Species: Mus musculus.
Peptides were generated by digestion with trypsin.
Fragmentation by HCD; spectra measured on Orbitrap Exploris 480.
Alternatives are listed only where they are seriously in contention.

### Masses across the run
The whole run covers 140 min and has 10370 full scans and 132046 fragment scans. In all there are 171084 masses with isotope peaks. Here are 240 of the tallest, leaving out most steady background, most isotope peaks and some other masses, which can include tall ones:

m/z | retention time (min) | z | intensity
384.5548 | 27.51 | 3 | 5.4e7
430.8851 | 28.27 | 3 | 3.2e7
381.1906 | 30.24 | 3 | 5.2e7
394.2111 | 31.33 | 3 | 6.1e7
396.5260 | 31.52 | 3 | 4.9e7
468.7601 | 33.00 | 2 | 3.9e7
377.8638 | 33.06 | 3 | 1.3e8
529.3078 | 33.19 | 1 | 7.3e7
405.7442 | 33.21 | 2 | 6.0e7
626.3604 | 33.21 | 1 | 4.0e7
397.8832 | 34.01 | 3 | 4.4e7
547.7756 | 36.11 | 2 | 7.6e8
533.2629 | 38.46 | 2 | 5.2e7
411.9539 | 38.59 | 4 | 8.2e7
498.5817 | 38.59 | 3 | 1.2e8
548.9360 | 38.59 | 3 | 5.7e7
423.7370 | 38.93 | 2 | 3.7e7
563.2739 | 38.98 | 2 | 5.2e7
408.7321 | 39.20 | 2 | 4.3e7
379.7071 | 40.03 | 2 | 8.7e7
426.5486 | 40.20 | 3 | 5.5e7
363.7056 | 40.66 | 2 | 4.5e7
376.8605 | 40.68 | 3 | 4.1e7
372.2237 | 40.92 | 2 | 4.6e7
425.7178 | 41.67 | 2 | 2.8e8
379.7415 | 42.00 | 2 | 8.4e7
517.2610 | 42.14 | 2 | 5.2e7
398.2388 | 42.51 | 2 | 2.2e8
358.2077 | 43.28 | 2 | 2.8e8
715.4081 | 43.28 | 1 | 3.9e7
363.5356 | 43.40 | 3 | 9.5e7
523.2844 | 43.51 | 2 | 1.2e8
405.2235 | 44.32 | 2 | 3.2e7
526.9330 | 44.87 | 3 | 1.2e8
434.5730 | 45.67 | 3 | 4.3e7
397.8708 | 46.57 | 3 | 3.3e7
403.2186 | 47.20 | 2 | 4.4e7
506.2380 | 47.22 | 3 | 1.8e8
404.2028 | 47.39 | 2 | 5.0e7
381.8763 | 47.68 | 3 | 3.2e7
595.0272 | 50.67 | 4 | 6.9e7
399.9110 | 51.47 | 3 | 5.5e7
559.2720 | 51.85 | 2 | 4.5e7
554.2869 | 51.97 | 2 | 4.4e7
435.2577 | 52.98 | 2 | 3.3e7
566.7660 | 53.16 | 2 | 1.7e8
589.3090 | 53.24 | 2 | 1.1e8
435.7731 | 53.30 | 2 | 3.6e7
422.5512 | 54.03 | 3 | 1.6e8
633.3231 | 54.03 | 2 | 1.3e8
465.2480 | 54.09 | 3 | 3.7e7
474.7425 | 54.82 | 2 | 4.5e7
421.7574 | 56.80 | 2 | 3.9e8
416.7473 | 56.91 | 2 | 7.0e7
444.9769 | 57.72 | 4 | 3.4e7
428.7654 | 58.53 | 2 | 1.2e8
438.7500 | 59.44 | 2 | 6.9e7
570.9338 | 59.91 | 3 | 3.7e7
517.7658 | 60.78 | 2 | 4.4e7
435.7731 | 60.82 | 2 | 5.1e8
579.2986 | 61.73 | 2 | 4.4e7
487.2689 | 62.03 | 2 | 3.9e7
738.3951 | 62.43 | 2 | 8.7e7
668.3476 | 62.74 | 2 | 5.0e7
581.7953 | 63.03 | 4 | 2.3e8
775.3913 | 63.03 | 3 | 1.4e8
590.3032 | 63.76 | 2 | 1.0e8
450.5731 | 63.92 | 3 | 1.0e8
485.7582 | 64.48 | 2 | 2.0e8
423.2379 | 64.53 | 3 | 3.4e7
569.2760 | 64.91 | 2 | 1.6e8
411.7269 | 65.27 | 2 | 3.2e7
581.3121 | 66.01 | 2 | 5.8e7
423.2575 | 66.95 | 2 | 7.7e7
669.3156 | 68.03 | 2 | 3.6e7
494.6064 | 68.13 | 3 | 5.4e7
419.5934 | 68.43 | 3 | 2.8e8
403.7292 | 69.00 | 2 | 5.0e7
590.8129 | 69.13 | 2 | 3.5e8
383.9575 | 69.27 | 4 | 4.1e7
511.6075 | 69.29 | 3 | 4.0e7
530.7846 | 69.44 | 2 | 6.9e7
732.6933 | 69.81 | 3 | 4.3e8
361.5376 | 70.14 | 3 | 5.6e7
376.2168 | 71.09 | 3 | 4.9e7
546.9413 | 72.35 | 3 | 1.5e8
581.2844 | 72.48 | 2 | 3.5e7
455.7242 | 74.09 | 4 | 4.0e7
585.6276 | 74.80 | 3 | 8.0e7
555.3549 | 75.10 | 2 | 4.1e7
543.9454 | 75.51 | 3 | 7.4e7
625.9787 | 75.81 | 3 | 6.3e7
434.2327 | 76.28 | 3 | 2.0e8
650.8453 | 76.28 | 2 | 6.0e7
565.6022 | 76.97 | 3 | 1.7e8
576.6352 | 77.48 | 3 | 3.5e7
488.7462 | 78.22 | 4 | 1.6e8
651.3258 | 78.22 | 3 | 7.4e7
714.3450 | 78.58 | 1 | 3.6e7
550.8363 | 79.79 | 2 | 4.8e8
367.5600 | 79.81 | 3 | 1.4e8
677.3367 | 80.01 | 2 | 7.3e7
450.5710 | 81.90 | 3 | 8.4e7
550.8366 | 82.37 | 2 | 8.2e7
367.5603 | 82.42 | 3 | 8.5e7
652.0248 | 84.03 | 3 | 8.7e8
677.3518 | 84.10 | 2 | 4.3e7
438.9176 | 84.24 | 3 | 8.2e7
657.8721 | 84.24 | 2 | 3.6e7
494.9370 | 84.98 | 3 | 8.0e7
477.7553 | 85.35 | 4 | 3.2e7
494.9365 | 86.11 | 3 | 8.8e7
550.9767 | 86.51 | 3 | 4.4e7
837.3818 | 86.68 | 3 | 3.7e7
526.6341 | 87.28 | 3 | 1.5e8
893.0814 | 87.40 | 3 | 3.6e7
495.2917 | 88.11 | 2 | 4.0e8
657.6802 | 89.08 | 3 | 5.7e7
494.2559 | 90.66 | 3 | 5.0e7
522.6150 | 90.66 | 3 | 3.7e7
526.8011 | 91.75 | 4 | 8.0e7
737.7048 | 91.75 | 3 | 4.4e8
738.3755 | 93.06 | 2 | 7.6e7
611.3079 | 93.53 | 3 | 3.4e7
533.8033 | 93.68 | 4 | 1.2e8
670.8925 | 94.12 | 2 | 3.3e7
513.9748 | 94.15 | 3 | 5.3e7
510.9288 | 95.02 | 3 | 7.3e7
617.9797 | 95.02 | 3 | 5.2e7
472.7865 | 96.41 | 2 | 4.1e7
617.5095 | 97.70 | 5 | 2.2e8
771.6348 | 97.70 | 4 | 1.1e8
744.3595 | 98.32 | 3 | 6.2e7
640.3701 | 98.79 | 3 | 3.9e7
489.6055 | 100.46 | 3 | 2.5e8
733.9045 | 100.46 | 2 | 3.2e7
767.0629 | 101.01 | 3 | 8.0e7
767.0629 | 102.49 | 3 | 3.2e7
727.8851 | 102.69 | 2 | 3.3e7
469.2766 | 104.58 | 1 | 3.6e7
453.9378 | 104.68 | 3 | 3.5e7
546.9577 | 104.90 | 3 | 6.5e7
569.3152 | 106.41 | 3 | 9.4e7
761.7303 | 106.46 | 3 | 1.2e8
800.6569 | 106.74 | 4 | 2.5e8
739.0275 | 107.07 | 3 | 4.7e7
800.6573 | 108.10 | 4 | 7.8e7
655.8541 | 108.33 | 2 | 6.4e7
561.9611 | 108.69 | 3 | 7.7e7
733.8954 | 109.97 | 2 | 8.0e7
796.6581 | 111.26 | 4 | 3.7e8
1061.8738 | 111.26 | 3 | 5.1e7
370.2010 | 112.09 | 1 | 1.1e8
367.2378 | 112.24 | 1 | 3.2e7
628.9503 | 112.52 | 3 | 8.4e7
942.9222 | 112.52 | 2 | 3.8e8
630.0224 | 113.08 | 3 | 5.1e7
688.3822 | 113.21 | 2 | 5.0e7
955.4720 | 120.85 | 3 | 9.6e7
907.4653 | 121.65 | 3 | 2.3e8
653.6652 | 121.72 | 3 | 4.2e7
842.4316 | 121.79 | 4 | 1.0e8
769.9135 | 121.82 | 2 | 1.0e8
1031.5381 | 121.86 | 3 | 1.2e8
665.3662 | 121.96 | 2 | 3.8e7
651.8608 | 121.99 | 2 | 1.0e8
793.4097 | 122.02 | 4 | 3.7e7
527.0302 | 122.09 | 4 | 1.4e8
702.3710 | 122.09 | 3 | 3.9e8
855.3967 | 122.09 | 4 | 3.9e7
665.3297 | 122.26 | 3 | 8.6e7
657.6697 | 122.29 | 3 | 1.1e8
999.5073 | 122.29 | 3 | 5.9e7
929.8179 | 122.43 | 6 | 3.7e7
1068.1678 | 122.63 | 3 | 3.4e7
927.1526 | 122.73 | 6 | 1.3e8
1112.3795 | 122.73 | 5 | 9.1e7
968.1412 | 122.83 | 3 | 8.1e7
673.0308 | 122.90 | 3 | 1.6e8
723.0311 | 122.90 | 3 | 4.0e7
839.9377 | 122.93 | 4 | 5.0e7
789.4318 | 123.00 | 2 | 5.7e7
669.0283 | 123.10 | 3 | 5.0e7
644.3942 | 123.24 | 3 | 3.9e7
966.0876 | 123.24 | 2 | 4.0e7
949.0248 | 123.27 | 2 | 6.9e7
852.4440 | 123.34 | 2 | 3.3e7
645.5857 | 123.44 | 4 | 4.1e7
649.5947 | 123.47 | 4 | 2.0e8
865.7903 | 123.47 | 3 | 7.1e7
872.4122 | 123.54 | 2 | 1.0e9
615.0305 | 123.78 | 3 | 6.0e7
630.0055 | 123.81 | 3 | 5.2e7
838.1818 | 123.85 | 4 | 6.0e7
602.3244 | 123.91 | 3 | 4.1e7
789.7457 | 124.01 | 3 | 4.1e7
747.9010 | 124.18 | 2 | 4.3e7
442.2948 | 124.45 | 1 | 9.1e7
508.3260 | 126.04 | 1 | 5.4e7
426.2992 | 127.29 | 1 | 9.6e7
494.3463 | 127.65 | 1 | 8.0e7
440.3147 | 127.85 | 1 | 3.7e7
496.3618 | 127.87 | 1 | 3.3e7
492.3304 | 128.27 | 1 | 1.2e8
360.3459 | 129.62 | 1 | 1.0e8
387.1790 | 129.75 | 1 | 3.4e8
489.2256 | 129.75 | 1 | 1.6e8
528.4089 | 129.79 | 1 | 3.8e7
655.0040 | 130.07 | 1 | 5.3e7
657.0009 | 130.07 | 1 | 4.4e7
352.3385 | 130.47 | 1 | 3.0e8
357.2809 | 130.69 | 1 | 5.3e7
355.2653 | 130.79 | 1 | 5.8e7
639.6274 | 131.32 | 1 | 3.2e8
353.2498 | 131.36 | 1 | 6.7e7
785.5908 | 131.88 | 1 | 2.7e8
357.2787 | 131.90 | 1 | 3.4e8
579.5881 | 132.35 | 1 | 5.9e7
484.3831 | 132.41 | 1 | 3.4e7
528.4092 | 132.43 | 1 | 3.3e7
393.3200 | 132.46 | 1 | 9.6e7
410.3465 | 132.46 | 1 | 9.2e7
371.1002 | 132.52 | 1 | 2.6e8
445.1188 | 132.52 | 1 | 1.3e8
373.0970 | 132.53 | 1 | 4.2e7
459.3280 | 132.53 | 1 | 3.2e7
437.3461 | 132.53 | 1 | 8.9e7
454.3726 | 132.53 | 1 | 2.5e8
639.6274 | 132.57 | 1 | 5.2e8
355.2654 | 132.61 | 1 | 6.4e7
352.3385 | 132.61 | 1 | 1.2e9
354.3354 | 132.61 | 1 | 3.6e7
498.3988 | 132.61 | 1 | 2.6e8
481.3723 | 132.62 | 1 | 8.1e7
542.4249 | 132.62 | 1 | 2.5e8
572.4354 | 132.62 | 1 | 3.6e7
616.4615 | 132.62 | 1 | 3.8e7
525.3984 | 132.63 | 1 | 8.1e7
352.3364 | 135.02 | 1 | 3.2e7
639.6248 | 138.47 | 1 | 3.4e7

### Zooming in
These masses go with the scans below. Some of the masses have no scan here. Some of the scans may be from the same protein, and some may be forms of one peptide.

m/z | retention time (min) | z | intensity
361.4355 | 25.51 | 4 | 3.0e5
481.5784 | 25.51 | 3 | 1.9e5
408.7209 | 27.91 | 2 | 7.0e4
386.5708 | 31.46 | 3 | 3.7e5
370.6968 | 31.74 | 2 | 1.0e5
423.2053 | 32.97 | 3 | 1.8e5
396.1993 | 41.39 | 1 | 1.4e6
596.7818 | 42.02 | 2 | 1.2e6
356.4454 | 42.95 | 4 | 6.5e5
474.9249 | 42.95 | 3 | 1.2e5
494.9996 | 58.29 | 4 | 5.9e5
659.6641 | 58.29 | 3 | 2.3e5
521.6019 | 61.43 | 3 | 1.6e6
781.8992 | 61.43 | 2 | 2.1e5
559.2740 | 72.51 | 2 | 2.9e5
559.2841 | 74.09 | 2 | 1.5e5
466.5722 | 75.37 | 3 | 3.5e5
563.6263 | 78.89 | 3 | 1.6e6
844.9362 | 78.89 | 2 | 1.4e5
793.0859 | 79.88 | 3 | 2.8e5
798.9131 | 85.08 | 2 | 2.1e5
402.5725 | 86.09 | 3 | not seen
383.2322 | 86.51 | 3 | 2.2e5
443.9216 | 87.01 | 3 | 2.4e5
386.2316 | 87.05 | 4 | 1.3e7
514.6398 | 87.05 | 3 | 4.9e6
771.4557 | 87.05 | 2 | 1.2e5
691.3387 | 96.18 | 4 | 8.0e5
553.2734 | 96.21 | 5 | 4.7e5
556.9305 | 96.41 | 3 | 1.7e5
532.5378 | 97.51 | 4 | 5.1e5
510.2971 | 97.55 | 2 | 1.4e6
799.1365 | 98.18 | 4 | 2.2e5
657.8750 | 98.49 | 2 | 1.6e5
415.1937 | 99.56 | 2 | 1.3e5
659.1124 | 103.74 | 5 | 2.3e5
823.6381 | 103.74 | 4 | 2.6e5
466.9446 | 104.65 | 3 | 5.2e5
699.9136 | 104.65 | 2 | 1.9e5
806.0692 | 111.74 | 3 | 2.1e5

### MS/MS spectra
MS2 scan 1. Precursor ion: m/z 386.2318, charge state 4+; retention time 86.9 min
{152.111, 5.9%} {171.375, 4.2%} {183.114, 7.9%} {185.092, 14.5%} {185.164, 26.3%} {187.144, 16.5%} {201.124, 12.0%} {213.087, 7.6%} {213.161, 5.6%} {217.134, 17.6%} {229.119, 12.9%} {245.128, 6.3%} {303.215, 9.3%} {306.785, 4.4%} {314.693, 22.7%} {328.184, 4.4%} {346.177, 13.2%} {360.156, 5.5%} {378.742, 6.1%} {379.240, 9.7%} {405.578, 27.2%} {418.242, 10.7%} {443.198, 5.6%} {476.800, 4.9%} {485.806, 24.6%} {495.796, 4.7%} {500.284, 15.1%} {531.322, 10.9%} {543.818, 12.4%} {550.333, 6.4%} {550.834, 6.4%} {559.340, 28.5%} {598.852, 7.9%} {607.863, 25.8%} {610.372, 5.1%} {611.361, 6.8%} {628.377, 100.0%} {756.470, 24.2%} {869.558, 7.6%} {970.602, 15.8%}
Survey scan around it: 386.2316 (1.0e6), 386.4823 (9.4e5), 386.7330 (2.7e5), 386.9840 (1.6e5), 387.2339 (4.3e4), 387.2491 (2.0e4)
Ion assignments:
- 152.11: y2(2+)
- 185.09: DP-28 internal
- 185.16: a2
- 201.12: LD-28 internal
- 213.09: DP internal
- 213.16: b2
- 217.13: PF-28 internal
- 229.12: LD internal
- 245.13: PF internal
- 303.22: y2
- 314.69: y5(2+)
- 328.18: b3
- 346.18: PFT internal
- 360.16: DPF internal
- 378.74: y6(2+)
- 405.58: y10(3+)
- 418.24: y3
- 476.80: y8-18(2+)
- 485.81: y8(2+)
- 531.32: y4
- 550.33: y9-18(2+)
- 550.83: y9-17(2+)
- 559.34: y9(2+)
- 598.85: y10-18(2+)
- 607.86: y10(2+)
- 610.37: y5-18
- 611.36: y5-17
- 628.38: y5
- 756.47: y6
- 869.56: y7
- 970.60: y8
Best match: VLDPFTIKPLDRK
Reliability: high, 99%

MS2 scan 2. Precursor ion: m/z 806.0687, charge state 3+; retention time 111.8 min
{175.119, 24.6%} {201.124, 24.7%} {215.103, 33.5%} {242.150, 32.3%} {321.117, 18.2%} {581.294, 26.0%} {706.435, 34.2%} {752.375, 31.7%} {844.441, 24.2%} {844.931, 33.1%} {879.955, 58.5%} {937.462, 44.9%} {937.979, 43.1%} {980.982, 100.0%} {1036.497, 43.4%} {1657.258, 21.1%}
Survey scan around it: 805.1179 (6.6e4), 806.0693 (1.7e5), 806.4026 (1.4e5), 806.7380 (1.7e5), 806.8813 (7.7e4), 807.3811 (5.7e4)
Ion assignments:
- 175.12: y1
- 201.12: IS internal
- 215.10: b2
- 242.15: LQ internal
- 581.29: y10(2+)
- 752.38: y13(2+)
- 844.44: y15(2+)
- 879.96: y16(2+)
- 937.46: y17(2+)
- 980.98: y18(2+)
- 1036.50: y19-17(2+)
Best match: VDLQSDAALQVDISDALSERDR
Reliability: fairly high, 90%

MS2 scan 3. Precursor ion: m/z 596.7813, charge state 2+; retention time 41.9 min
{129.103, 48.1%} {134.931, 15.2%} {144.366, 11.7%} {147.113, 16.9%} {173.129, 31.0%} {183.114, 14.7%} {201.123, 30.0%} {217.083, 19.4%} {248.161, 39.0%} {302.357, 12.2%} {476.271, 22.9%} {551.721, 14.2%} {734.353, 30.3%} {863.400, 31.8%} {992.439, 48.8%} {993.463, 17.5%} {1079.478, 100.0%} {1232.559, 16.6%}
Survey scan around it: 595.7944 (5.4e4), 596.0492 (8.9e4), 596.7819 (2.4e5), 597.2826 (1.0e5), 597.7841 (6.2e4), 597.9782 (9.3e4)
Ion assignments:
- 129.10: y1-18
- 147.11: y1
- 173.13: a2
- 183.11: b2-18
- 201.12: b2
- 217.08: SE internal
- 248.16: y2
- 476.27: y4
- 734.35: y6
- 863.40: y7
- 992.44: y8
- 1079.48: y9
Best match: ISEEEELDTK
Reliability: high, 99%

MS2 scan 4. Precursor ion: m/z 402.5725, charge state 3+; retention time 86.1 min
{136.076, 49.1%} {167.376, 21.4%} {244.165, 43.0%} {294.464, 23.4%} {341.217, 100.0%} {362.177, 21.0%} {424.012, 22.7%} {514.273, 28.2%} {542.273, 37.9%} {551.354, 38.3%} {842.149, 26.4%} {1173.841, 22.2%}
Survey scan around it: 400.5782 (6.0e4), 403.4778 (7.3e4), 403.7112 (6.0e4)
Ion assignments:
- 136.08: imm. Y
- 244.17: y2
- 341.22: y3
- 514.27: a4
- 542.27: b4
- 551.35: y5
Best match: YQIHIPLPPK
Reliability: fairly high, 90%

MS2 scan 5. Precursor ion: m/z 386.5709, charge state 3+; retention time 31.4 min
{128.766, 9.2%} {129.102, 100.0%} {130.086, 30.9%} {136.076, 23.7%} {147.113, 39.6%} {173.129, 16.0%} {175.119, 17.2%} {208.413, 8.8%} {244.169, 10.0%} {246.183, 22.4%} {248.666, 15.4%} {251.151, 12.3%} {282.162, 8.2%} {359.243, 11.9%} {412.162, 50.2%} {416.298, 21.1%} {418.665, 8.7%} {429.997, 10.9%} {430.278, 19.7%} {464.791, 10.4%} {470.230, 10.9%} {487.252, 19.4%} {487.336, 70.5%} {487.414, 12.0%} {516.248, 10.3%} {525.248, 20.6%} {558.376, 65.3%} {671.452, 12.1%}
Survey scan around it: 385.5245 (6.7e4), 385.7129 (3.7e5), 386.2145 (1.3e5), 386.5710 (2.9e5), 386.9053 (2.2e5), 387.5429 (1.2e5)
Ion assignments:
- 129.10: y1-18
- 130.09: y1-17
- 147.11: y1
- 244.17: y4(2+)
- 416.30: y3
- 464.79: y8(2+)
- 470.23: b4-17
- 487.25: b4
- 487.34: y4
- 558.38: y5
- 671.45: y6
Best match: TKEQLAALRK
Reliability: high, 98%

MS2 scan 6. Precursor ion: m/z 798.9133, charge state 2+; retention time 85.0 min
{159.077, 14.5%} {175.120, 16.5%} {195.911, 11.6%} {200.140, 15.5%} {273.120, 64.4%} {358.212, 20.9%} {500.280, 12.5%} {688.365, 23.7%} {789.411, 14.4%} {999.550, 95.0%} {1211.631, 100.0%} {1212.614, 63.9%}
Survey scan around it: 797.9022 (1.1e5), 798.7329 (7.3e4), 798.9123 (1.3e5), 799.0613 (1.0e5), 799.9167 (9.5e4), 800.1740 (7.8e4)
Ion assignments:
- 159.08: b2
- 175.12: y1
- 273.12: b3
- 358.21: y3-17
- 500.28: y9(2+)
- 688.37: y6
- 789.41: y7
- 999.55: y9
- 1211.63: y11
Best match: SANIPDPLTPSESIR
Reliability: high, 99%

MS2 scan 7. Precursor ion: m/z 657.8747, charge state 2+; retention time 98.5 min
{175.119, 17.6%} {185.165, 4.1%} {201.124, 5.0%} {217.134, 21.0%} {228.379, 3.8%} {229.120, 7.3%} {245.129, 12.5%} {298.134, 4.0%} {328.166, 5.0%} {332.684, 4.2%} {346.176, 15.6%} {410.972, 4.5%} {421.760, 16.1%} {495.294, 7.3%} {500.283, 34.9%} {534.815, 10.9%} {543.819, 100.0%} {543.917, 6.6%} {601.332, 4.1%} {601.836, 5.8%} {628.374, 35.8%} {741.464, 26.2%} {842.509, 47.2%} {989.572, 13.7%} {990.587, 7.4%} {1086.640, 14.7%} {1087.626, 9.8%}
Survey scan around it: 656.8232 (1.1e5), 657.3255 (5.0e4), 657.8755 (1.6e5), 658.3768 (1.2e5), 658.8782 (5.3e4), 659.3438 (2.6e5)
Ion assignments:
- 175.12: y1
- 201.12: a2
- 217.13: PF-28 internal
- 229.12: b2
- 245.13: PF internal
- 328.17: PFT-18 internal
- 346.18: PFT internal
- 421.76: y7(2+)
- 495.29: y8(2+)
- 500.28: y4
- 534.82: y9-18(2+)
- 543.82: y9(2+)
- 601.33: y10(2+)
- 601.84: y10(2+) M+1
- 628.37: y5
- 741.46: y6
- 842.51: y7
- 989.57: y8
- 1086.64: y9
Best match: LDPFTIKPLDR
Reliability: high, 99%

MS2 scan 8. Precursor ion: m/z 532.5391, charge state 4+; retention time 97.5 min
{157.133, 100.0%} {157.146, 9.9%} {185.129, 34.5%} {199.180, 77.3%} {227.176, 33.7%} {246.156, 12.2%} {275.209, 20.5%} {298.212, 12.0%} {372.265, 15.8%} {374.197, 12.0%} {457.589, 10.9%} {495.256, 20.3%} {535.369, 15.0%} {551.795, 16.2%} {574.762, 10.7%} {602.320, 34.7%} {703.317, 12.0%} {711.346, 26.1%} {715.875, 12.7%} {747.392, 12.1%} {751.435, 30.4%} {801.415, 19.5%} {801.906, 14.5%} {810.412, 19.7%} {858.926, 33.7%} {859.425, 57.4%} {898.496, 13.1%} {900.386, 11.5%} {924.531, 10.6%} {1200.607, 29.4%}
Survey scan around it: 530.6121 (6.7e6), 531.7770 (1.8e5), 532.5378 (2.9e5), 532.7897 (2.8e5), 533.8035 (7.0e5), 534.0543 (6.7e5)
Ion assignments:
- 199.18: a2
- 227.18: b2
- 275.21: y2
- 298.21: b3
- 535.37: y4
- 751.44: y6
- 801.42: y14(2+)
- 858.93: y15(2+)
- 859.43: y15(2+) M+1
- 898.50: y7
- 1200.61: y10
Best match: IIALDGDTKNSTFSELFKK
Reliability: high, 99%

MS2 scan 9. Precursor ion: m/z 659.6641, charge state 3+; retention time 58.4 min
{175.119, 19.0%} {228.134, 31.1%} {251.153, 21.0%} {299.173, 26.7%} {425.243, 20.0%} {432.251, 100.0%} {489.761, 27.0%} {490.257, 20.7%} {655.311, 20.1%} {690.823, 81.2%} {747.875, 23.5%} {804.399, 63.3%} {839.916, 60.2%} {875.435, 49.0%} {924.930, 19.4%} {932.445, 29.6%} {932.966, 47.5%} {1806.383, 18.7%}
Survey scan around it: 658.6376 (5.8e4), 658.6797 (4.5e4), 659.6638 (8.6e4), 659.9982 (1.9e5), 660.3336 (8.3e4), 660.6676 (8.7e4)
Ion assignments:
- 175.12: y1
- 228.13: b2
- 299.17: b3
- 425.24: y7(2+)
- 489.76: y8(2+)
- 655.31: y11(2+)
- 690.82: y12(2+)
- 804.40: y14(2+)
- 839.92: y15(2+)
- 875.44: y16(2+)
- 932.45: y17(2+)
Best match: INAANIATDDERDKFAGR
Reliability: high, 99%

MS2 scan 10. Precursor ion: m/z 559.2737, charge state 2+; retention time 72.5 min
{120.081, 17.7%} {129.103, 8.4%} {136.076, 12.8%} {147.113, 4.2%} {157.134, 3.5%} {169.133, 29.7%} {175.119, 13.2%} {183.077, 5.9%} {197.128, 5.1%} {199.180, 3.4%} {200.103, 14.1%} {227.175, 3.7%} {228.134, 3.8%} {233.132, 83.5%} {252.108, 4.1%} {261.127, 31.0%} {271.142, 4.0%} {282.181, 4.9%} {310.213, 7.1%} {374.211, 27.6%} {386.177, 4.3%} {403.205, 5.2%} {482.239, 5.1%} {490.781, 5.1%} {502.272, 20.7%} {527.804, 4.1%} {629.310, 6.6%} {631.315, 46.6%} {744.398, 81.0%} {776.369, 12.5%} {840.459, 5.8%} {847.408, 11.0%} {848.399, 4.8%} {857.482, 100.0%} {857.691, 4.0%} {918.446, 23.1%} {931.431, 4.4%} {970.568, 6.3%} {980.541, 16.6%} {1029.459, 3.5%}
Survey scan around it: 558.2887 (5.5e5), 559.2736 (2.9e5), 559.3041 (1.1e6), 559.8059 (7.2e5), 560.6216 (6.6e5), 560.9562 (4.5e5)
Ion assignments:
- 120.08: imm. F
- 136.08: imm. Y
- 175.12: y1
- 183.08: b2-17
- 200.10: b2
- 271.14: b3
- 482.24: y4
- 629.31: y5
- 776.37: y6
- 847.41: y7
- 918.45: y8
- 1029.46: y9-17
Best match: AQAAFFGSYR
Reliability: high, 99%

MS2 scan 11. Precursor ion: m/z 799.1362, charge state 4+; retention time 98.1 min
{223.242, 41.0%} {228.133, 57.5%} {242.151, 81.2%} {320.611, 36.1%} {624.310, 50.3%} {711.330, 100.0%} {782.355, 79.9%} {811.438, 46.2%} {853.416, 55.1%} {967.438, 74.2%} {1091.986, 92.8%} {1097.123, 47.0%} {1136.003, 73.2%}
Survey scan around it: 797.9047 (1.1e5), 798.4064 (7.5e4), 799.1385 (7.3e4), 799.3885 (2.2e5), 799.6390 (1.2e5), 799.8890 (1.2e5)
Ion assignments:
- 228.13: GAV internal
- 242.15: LQ internal
- 624.31: y5
- 711.33: y6
- 782.36: y7
- 853.42: y8
- 967.44: y9
- 1091.99: y20(2+)
Best match: GTLQLAGAVISPSDEDSHTFTVNAASGEQYK
Reliability: low, 60%
Close rivals: other (low, 40%)

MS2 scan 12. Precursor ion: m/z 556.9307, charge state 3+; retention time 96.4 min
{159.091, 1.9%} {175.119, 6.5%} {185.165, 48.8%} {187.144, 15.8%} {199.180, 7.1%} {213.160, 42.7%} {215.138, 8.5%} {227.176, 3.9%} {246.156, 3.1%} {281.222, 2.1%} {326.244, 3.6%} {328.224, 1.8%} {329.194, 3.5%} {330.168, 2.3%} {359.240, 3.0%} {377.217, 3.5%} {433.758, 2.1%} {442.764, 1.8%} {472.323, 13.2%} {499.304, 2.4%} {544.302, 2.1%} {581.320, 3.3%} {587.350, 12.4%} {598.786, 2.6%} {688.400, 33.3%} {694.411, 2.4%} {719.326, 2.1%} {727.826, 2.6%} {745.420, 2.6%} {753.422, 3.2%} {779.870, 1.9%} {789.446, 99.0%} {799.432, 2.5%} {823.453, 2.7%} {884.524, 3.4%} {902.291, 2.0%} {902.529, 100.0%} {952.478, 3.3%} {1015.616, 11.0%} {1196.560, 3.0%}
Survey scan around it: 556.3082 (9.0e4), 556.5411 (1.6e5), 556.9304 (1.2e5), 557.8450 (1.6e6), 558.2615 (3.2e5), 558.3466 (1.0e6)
Ion assignments:
- 175.12: y1
- 187.14: a2
- 215.14: b2
- 581.32: y4
- 598.79: y9(2+)
- 694.41: y5
- 719.33: y11-17(2+)
- 727.83: y11(2+)
- 823.45: y6
- 952.48: y7
- 1196.56: y9
Best match: TLEEDEEELFKMR
Reliability: fairly high, 90%
Likely interfering peptide: VLITTDLLAR/2 at m/z 557.85, with b2 213.16, y2 246.16, b3 326.24, y3 359.24, y4 472.32, y5 587.35, y6 688.40, y7 789.45, y8 902.53, y9 1015.62

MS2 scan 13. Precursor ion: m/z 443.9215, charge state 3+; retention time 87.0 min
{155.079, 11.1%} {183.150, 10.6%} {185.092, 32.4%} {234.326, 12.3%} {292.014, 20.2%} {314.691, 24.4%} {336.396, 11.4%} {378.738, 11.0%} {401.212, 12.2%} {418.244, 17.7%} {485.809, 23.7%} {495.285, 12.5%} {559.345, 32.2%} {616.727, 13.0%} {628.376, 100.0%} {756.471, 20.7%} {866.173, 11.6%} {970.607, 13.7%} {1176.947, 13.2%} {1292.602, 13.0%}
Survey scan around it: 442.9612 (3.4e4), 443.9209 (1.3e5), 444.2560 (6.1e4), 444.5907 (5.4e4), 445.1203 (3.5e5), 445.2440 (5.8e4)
Against scan 1, the neutral mass is about 212.16 Da lighter. Recurring here: that scan's y3, y5, y5(2+), y6, y6(2+), y8, y8(2+) and y9(2+).
Ion assignments:
- 185.09: a2
- 314.69: y5(2+)
- 378.74: y6(2+)
- 401.21: y3-17
- 418.24: y3
- 485.81: y8(2+)
- 559.35: y9(2+)
- 628.38: y5
- 756.47: y6
- 970.61: y8
Best match: DPFTIKPLDRK
Reliability: high, 99%

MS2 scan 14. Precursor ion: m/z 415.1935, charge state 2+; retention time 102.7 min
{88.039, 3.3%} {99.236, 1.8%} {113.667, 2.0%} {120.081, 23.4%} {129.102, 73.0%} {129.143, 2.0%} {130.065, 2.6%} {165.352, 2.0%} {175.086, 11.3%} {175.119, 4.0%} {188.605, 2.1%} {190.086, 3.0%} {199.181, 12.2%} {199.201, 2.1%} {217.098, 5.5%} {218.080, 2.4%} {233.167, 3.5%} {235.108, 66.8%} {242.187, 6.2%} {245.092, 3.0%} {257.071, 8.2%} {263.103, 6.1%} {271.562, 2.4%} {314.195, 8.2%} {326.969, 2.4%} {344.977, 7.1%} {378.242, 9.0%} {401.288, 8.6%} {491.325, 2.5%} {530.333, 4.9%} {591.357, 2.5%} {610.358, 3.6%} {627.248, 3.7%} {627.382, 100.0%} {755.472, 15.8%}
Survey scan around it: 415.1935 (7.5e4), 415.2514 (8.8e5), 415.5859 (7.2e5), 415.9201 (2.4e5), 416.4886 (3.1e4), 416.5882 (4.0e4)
Ion assignments: nothing assigned
Best match: no peptide assigned

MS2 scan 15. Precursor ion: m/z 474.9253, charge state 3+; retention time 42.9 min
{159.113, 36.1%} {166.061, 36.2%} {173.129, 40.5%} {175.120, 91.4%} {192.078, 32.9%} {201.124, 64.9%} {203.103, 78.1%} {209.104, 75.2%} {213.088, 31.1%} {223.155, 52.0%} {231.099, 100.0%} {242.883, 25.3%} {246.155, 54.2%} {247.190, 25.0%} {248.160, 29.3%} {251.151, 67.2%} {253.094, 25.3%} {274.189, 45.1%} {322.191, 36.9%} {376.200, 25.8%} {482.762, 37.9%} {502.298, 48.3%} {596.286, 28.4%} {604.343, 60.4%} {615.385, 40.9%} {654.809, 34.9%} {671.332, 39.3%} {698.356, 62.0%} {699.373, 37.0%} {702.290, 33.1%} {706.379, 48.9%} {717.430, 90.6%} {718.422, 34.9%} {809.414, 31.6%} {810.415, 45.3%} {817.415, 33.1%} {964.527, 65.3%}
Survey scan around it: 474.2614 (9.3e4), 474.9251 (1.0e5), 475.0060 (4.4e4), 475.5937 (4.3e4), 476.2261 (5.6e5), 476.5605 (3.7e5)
Ion assignments:
- 175.12: y1
- 209.10: b2
- 274.19: y2
- 322.19: b3
- 482.76: y8(2+)
- 502.30: y4
- 615.39: y5
- 671.33: b6
- 964.53: y8
Best match: AHLHPDHLVEVR
Reliability: high, 99%

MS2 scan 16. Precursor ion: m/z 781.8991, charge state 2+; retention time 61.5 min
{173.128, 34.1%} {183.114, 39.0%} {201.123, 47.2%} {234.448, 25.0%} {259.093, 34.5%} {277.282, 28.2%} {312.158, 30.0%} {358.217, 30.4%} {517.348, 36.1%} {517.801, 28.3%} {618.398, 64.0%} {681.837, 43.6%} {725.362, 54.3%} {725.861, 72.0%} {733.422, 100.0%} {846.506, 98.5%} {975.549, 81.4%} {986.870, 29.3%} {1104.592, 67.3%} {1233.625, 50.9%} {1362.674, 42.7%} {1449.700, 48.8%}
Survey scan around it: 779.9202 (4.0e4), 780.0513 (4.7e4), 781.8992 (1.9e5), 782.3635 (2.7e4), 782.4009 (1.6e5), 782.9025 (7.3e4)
Against scan 3, the neutral mass is about 370.24 Da heavier. Shared peaks include scan 3's b2. Shifted by that mass: scan 3's y1 to 517.35 (y4 here), y2 to 618.40 (y5 here), y4 to 846.51 (y7 here), y6 to 1104.59 (y9 here), y7 to 1233.63 (y10 here).
Ion assignments:
- 173.13: a2
- 183.11: b2-18
- 201.12: b2
- 259.09: EE internal
- 312.16: b3-18
- 517.35: y4
- 618.40: y5
- 681.84: y11(2+)
- 725.36: y12(2+)
- 725.86: y12(2+) M+1
- 733.42: y6
- 846.51: y7
- 975.55: y8
- 1104.59: y9
- 1233.63: y10
- 1362.67: y11
- 1449.70: y12
Best match: ISEEEELDTKLTR
Reliability: high, 99%

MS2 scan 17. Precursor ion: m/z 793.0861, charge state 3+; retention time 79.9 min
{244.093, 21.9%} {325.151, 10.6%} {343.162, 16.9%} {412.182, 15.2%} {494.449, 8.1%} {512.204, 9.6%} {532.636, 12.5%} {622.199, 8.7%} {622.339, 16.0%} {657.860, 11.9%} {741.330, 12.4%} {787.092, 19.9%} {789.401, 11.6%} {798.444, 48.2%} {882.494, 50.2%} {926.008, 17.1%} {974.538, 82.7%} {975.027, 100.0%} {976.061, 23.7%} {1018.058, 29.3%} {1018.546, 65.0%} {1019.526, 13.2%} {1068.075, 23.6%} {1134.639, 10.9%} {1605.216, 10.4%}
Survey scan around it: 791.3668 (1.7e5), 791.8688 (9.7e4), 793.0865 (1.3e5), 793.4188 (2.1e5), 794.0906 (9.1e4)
Ion assignments:
- 244.09: b2
- 325.15: b3-18
- 343.16: b3
- 412.18: b4-18
- 622.34: y11(2+)
- 657.86: y12(2+)
- 787.09: parent-18(3+)
- 798.44: y15(2+)
- 882.49: y17(2+)
- 926.01: y18(2+)
- 974.54: y19(2+)
- 1018.06: y20(2+)
Best match: QDVSPSPAPALAPASTSVEQLRR
Reliability: fairly high, 90%

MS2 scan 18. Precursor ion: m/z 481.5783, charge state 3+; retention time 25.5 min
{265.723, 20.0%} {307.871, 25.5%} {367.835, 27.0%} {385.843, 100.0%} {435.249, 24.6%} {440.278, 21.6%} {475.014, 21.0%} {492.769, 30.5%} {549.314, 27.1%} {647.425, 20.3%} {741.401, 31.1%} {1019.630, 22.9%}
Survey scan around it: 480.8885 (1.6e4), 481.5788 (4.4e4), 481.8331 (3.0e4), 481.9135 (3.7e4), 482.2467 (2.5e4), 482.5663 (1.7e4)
Ion assignments:
- 435.25: y7(2+)
- 440.28: y3
- 492.77: y8(2+)
- 549.31: y9(2+)
- 741.40: y6
Best match: ESEIDKATEHKR
Reliability: fairly high, 90%

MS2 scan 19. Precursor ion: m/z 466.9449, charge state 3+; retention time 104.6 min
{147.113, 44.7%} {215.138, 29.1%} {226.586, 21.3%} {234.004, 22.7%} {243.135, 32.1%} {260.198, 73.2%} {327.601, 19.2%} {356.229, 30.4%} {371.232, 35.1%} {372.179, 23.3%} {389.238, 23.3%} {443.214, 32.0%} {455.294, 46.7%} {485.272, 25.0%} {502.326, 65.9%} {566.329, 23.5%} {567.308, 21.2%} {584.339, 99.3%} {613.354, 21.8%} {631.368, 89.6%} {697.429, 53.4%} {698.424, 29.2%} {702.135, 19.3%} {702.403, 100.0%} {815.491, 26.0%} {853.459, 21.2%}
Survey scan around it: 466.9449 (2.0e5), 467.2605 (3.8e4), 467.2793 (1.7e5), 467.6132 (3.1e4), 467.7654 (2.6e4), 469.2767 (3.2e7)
Ion assignments:
- 147.11: y1
- 215.14: EL-28 internal
- 243.14: EL internal
- 260.20: y2
- 356.23: b3
- 371.23: y3-18
- 372.18: ELE internal
- 389.24: y3
- 443.21: ELAE internal
- 455.29: b4
- 502.33: y4
- 566.33: b5-18
- 567.31: b5-17
- 584.34: b5
- 613.35: y5-18
- 631.37: y5
- 697.43: b6
- 702.40: y6
- 815.49: y7
Best match: KNLVELAELELK
Reliability: high, 99%

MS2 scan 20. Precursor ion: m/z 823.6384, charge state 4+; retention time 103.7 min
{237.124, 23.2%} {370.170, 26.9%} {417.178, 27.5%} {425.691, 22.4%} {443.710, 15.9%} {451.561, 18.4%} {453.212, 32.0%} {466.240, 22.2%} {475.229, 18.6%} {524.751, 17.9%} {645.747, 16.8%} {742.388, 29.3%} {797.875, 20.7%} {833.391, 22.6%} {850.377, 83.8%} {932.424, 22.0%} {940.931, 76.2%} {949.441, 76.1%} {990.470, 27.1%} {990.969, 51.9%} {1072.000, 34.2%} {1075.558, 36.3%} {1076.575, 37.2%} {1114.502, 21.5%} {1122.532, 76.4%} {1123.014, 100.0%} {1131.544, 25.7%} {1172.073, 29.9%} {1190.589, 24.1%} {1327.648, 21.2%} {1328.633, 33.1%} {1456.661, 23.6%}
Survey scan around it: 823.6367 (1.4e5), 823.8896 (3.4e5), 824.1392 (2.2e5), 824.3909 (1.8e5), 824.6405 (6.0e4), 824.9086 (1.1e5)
Ion assignments:
- 417.18: b8-17(2+)
- 425.69: b8(2+)
- 453.21: b4
- 466.24: y4
- 475.23: b9(2+)
- 524.75: b10(2+)
- 742.39: y6
- 850.38: b8
- 932.42: b9-17
- 940.93: y16(2+)
- 949.44: b9
- 990.47: y17(2+)
- 990.97: y17(2+) M+1
- 1072.00: y18(2+)
- 1075.56: y9
- 1122.53: y19(2+)
- 1131.54: b11-18
- 1172.07: y20(2+)
- 1190.59: y10
- 1327.65: y11
- 1456.66: y12
Best match: SLHDPDGQVVTYVSEAHEHDGYLYLGSFR
Reliability: fairly high, 90%

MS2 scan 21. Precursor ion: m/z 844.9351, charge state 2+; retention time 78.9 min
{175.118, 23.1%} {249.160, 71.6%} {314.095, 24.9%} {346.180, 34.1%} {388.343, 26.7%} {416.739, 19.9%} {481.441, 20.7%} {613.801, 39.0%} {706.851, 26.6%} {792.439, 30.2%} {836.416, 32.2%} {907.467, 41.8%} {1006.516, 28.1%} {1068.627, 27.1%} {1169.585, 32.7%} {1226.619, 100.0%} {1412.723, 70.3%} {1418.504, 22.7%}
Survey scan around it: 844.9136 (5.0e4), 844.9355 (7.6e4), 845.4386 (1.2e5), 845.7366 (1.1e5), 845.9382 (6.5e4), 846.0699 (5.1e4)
Ion assignments:
- 175.12: y1
- 249.16: a2
- 346.18: b3-18
- 613.80: y10(2+)
- 706.85: y12(2+)
- 792.44: y6
- 836.42: parent-17(2+)
- 907.47: y7
- 1006.52: y8
- 1169.59: y9
- 1226.62: y10
- 1412.72: y12
Best match: YISVGYVDNKEFVR
Reliability: high, 99%

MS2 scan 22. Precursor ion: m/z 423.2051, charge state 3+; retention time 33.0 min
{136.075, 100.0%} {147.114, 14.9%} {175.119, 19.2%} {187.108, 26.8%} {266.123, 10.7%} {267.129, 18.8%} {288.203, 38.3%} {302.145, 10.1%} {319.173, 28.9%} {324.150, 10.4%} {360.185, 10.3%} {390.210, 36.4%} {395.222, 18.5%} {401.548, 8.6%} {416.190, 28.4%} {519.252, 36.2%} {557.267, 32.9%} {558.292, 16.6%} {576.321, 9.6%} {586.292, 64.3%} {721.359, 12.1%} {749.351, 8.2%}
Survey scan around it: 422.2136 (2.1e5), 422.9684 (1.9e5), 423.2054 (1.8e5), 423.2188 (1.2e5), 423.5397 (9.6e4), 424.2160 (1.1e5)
Ion assignments:
- 136.08: imm. Y
- 175.12: y1
- 302.15: y3-17
- 319.17: y3
- 390.21: y4
- 416.19: b4
- 519.25: y5
- 586.29: b6
- 721.36: a7
- 749.35: b7
Best match: RDSGLGYEASGR
Reliability: high, 99%

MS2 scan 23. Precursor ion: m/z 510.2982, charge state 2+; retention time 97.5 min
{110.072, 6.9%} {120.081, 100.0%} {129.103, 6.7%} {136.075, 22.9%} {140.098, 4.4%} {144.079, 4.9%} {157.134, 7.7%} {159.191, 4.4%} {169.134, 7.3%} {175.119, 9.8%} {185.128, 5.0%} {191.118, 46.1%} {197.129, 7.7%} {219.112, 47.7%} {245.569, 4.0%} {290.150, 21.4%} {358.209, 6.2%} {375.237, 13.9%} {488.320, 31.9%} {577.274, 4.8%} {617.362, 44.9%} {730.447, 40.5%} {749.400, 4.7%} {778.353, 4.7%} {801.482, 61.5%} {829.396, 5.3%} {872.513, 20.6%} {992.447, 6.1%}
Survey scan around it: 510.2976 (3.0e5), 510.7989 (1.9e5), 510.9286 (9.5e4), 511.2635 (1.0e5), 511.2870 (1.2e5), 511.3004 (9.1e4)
Ion assignments:
- 120.08: imm. F
- 157.13: AL-28 internal
- 175.12: y1
- 185.13: AL internal
- 191.12: a2
- 219.11: b2
- 290.15: b3
- 358.21: y3-17
- 375.24: y3
- 488.32: y4
- 617.36: y5
- 730.45: y6
- 801.48: y7
- 872.51: y8
Best match: FAALEISLR
Reliability: high, 99%

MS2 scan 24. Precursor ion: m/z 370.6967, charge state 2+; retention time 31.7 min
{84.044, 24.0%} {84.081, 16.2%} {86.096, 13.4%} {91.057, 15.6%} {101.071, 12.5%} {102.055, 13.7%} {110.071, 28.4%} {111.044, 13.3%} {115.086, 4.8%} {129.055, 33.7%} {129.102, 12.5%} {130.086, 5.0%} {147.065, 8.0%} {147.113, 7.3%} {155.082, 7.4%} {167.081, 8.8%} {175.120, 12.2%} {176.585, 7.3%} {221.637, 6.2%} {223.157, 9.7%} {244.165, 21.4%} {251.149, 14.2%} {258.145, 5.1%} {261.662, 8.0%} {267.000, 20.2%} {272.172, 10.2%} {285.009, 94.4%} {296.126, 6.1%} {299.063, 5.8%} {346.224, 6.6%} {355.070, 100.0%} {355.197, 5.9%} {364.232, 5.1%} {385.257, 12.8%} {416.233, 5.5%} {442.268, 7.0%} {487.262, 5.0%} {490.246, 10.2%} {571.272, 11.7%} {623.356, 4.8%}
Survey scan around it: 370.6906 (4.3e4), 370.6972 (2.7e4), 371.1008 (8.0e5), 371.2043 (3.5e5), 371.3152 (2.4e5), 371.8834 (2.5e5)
Ion assignments: nothing assigned
Best match: none found

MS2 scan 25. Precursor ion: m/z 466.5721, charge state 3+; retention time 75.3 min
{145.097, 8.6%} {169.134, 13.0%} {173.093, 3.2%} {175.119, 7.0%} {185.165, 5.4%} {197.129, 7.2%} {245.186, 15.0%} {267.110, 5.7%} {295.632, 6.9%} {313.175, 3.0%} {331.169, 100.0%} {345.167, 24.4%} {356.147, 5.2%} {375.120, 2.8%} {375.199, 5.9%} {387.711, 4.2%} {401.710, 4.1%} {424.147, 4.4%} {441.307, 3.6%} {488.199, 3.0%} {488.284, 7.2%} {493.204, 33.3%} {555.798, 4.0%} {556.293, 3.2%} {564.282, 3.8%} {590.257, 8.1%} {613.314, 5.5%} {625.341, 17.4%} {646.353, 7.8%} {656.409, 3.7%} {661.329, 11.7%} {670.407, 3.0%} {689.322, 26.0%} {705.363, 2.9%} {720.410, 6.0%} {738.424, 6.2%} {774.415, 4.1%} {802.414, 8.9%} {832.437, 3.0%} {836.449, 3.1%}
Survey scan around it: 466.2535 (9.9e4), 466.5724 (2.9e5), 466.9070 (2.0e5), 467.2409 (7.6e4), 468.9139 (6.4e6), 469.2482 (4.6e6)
Ion assignments:
- 145.10: a2
- 173.09: b2
- 175.12: y1
- 313.18: y5(2+)
- 375.20: y3
- 488.28: y4
- 555.80: y10(2+)
- 613.31: y11(2+)
- 625.34: y5
- 720.41: y6-18
- 738.42: y6
Best match: ATDGSDLLHIAER
Reliability: high, 99%

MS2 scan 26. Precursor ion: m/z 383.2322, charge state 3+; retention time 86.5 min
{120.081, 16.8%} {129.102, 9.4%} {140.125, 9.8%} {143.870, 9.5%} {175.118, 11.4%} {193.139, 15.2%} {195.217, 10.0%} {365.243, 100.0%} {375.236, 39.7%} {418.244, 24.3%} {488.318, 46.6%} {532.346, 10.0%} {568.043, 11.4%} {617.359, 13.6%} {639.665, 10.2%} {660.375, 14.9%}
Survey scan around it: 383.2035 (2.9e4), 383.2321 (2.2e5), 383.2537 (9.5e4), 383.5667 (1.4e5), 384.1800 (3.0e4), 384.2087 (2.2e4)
Against scan 23, this peptide measures about 128.09 Da heavier. Shared peaks include scan 23's y1, y3, y4 and y5. Moved by the same mass: scan 23's b3 to 418.24 (b4 here).
Ion assignments:
- 120.08: imm. F
- 175.12: y1
- 375.24: y3
- 418.24: b4
- 488.32: y4
- 617.36: y5
- 660.38: b6
Best match: KFAALEISLR
Reliability: high, 99%

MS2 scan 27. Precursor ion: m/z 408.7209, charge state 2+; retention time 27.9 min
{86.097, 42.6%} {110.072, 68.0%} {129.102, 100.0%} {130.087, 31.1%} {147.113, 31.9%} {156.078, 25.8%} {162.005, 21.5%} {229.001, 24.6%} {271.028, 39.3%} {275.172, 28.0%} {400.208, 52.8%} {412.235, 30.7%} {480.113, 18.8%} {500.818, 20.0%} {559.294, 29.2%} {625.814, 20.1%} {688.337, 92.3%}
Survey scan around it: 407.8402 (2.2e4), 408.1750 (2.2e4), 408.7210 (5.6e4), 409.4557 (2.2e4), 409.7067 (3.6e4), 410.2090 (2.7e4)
Ion assignments:
- 110.07: imm. H
- 129.10: y1-18
- 130.09: y1-17
- 147.11: y1
- 275.17: y3
- 400.21: parent-17(2+)
- 412.24: y4
- 559.29: y5
- 688.34: y6
Best match: KEFHGAK
Reliability: high, 99%

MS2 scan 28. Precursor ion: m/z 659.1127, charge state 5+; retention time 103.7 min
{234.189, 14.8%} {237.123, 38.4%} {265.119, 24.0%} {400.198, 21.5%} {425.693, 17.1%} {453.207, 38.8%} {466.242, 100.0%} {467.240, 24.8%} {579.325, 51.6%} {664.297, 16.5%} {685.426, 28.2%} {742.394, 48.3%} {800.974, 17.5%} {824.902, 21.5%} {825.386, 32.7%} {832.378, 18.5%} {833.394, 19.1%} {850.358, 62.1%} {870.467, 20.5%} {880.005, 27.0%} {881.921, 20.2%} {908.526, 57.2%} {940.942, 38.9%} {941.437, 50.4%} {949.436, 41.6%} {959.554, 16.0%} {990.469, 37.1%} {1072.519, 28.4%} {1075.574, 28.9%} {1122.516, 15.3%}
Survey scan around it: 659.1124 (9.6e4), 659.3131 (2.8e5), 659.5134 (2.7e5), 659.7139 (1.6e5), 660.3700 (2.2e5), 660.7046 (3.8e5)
The same neutral mass as scan 20, at another charge and at about the same time. The peaks in common include that scan's b8(2+), b9, y4, y6, y9, y16(2+), y17(2+) and y19(2+).
Ion assignments:
- 237.12: TY-28 internal
- 265.12: TY internal
- 425.69: b8(2+)
- 453.21: b4
- 466.24: y4
- 579.33: y5
- 742.39: y6
- 850.36: b8
- 940.94: y16(2+)
- 941.44: y16(2+) M+1
- 949.44: b9
- 990.47: y17(2+)
- 1075.57: y9
- 1122.52: y19(2+)
Best match: SLHDPDGQVVTYVSEAHEHDGYLYLGSFR
Reliability: fairly high, 90%

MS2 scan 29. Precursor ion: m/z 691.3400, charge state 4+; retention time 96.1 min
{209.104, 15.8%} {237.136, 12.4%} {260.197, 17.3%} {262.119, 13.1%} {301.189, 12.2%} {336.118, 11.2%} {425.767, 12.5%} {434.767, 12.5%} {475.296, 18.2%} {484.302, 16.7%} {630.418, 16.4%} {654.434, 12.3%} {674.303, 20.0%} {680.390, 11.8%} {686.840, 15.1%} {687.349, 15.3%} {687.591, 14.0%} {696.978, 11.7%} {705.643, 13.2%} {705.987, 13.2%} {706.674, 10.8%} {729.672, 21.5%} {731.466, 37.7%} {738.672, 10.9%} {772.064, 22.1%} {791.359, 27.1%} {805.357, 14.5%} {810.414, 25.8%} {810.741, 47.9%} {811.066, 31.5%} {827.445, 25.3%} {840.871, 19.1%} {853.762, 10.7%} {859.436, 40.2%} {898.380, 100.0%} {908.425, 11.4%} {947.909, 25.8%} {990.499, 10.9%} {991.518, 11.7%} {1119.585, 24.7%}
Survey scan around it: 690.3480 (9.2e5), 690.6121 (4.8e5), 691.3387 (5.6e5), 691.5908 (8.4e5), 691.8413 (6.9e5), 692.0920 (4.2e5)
Ion assignments:
- 237.14: VH internal
- 260.20: y2
- 425.77: y8-18(2+)
- 434.77: y8(2+)
- 475.30: y9-18(2+)
- 484.30: y9(2+)
- 630.42: y6
- 686.84: parent-18(4+)
- 731.47: y7
- 772.06: y21(3+)
- 810.41: y22(3+)
- 810.74: y22(3+) M+1
- 840.87: b15(2+)
- 859.44: y23(3+)
- 898.38: b16(2+)
- 947.91: b17(2+)
Best match: DAFDAGERPSFDRDTDVHTVASLLK
Reliability: fairly high, 90%

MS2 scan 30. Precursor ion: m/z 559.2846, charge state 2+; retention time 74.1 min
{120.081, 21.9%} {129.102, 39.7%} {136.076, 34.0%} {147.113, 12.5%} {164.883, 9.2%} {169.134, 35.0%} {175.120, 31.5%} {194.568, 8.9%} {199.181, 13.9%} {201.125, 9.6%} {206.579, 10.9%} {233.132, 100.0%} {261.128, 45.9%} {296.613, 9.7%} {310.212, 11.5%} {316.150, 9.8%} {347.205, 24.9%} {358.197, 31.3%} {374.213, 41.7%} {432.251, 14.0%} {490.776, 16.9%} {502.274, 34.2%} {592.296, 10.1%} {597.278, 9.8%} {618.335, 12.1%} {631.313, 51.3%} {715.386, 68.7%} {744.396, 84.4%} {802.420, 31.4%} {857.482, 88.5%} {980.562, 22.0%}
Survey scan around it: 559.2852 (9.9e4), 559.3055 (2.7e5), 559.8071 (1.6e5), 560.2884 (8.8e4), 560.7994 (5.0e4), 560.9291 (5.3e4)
Ion assignments:
- 175.12: y1
- 316.15: b3
- 358.20: y6(2+)
- 432.25: y4
- 618.34: y5
- 715.39: y6
- 802.42: y7
Best match: SDLSPWAVSR
Reliability: high, 99%
Likely interfering peptide: M[Oxidation]ILLEVNNR/2 at m/z 559.31, with b2 261.13, b3 374.21, y4 502.27, y5 631.31, y6 744.40, y7 857.48

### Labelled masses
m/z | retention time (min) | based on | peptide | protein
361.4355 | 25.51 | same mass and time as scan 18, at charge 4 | ESEIDKATEHKR | Osbpl11
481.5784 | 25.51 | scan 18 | ESEIDKATEHKR | Osbpl11
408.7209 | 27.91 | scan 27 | KEFHGAK | Gatd3
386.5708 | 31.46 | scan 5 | TKEQLAALRK | Atp5if1
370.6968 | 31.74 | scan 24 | no label | -
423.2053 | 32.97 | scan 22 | RDSGLGYEASGR | Limd1
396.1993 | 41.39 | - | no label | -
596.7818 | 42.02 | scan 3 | ISEEEELDTK | Pea15
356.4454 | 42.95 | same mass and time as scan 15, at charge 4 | AHLHPDHLVEVR | Osbpl11
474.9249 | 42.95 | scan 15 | AHLHPDHLVEVR | Osbpl11
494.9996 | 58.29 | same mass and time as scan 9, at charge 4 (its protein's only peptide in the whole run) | INAANIATDDERDKFAGR | Atp1b2 (rests on one peptide)
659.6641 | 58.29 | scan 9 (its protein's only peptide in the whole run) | INAANIATDDERDKFAGR | Atp1b2 (rests on one peptide)
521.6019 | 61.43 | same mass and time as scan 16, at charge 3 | ISEEEELDTKLTR | Pea15
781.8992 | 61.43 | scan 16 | ISEEEELDTKLTR | Pea15
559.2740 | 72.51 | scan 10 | AQAAFFGSYR | Dennd1a
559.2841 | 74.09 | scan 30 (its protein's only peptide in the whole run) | SDLSPWAVSR | Rab29 (rests on one peptide)
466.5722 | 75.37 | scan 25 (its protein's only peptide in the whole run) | ATDGSDLLHIAER | Bank1 (rests on one peptide)
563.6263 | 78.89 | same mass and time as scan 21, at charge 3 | YISVGYVDNKEFVR | H2-D1 (or a close relative)
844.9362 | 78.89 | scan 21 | YISVGYVDNKEFVR | H2-D1 (or a close relative)
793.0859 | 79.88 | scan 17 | QDVSPSPAPALAPASTSVEQLRR | Dennd1a
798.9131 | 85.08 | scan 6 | SANIPDPLTPSESIR | Dock10
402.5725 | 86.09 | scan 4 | YQIHIPLPPK | Psmc2
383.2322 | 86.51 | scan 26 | KFAALEISLR | Arhgap25
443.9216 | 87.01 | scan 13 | DPFTIKPLDRK | Tkt
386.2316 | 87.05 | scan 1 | VLDPFTIKPLDRK | Tkt
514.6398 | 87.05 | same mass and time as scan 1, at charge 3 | VLDPFTIKPLDRK | Tkt
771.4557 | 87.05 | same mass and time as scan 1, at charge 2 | VLDPFTIKPLDRK | Tkt
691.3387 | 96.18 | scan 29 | DAFDAGERPSFDRDTDVHTVASLLK | Arhgap25
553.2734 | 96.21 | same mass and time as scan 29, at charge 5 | DAFDAGERPSFDRDTDVHTVASLLK | Arhgap25
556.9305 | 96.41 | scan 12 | TLEEDEEELFKMR | Ranbp1
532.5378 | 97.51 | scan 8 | IIALDGDTKNSTFSELFKK | Tkt
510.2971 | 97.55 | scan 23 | FAALEISLR | Arhgap25
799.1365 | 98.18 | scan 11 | GTLQLAGAVISPSDEDSHTFTVNAASGEQYK (uncertain) | Osbpl11, if the peptide is right
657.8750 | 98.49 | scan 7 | LDPFTIKPLDR | Tkt
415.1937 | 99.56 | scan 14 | no label | -
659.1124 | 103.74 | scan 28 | SLHDPDGQVVTYVSEAHEHDGYLYLGSFR | Apmap
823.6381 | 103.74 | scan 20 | SLHDPDGQVVTYVSEAHEHDGYLYLGSFR | Apmap
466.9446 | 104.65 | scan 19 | KNLVELAELELK | Snx6
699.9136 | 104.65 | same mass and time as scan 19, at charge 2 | KNLVELAELELK | Snx6
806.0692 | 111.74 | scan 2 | VDLQSDAALQVDISDALSERDR | Snx6

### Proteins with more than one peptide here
- Scans 1, 7, 8 and 13: 4 peptides of Transketolase (Tkt, P40142). These scans cover residues 335-353 and 531-543 of its 623 residues.
- Scans 2 and 19: 2 peptides of Sorting nexin-6 (Snx6, Q6P8X1). These scans cover residues 24-45 and 375-386 of its 406 residues.
- Scans 3 and 16: 2 peptides of Astrocytic phosphoprotein PEA-15 (Pea15, Q62048). These scans cover residues 89-101 of its 130 residues.
- Scans 10 and 17: 2 peptides of DENN domain-containing protein 1A (Dennd1a, Q8K382). These scans cover residues 315-324 and 988-1010 of its 1016 residues.
- Scans 15 and 18: 2 peptides of Oxysterol-binding protein-related protein 11 (Osbpl11, Q8CI95). These scans cover residues 215-226 and 692-703 of its 751 residues. Scan 11 may belong here too.
- Scans 23, 26 and 29: 3 peptides of Rho GTPase-activating protein 25 (Arhgap25, Q8BYW1). These scans cover residues 213-237 and 603-612 of its 648 residues.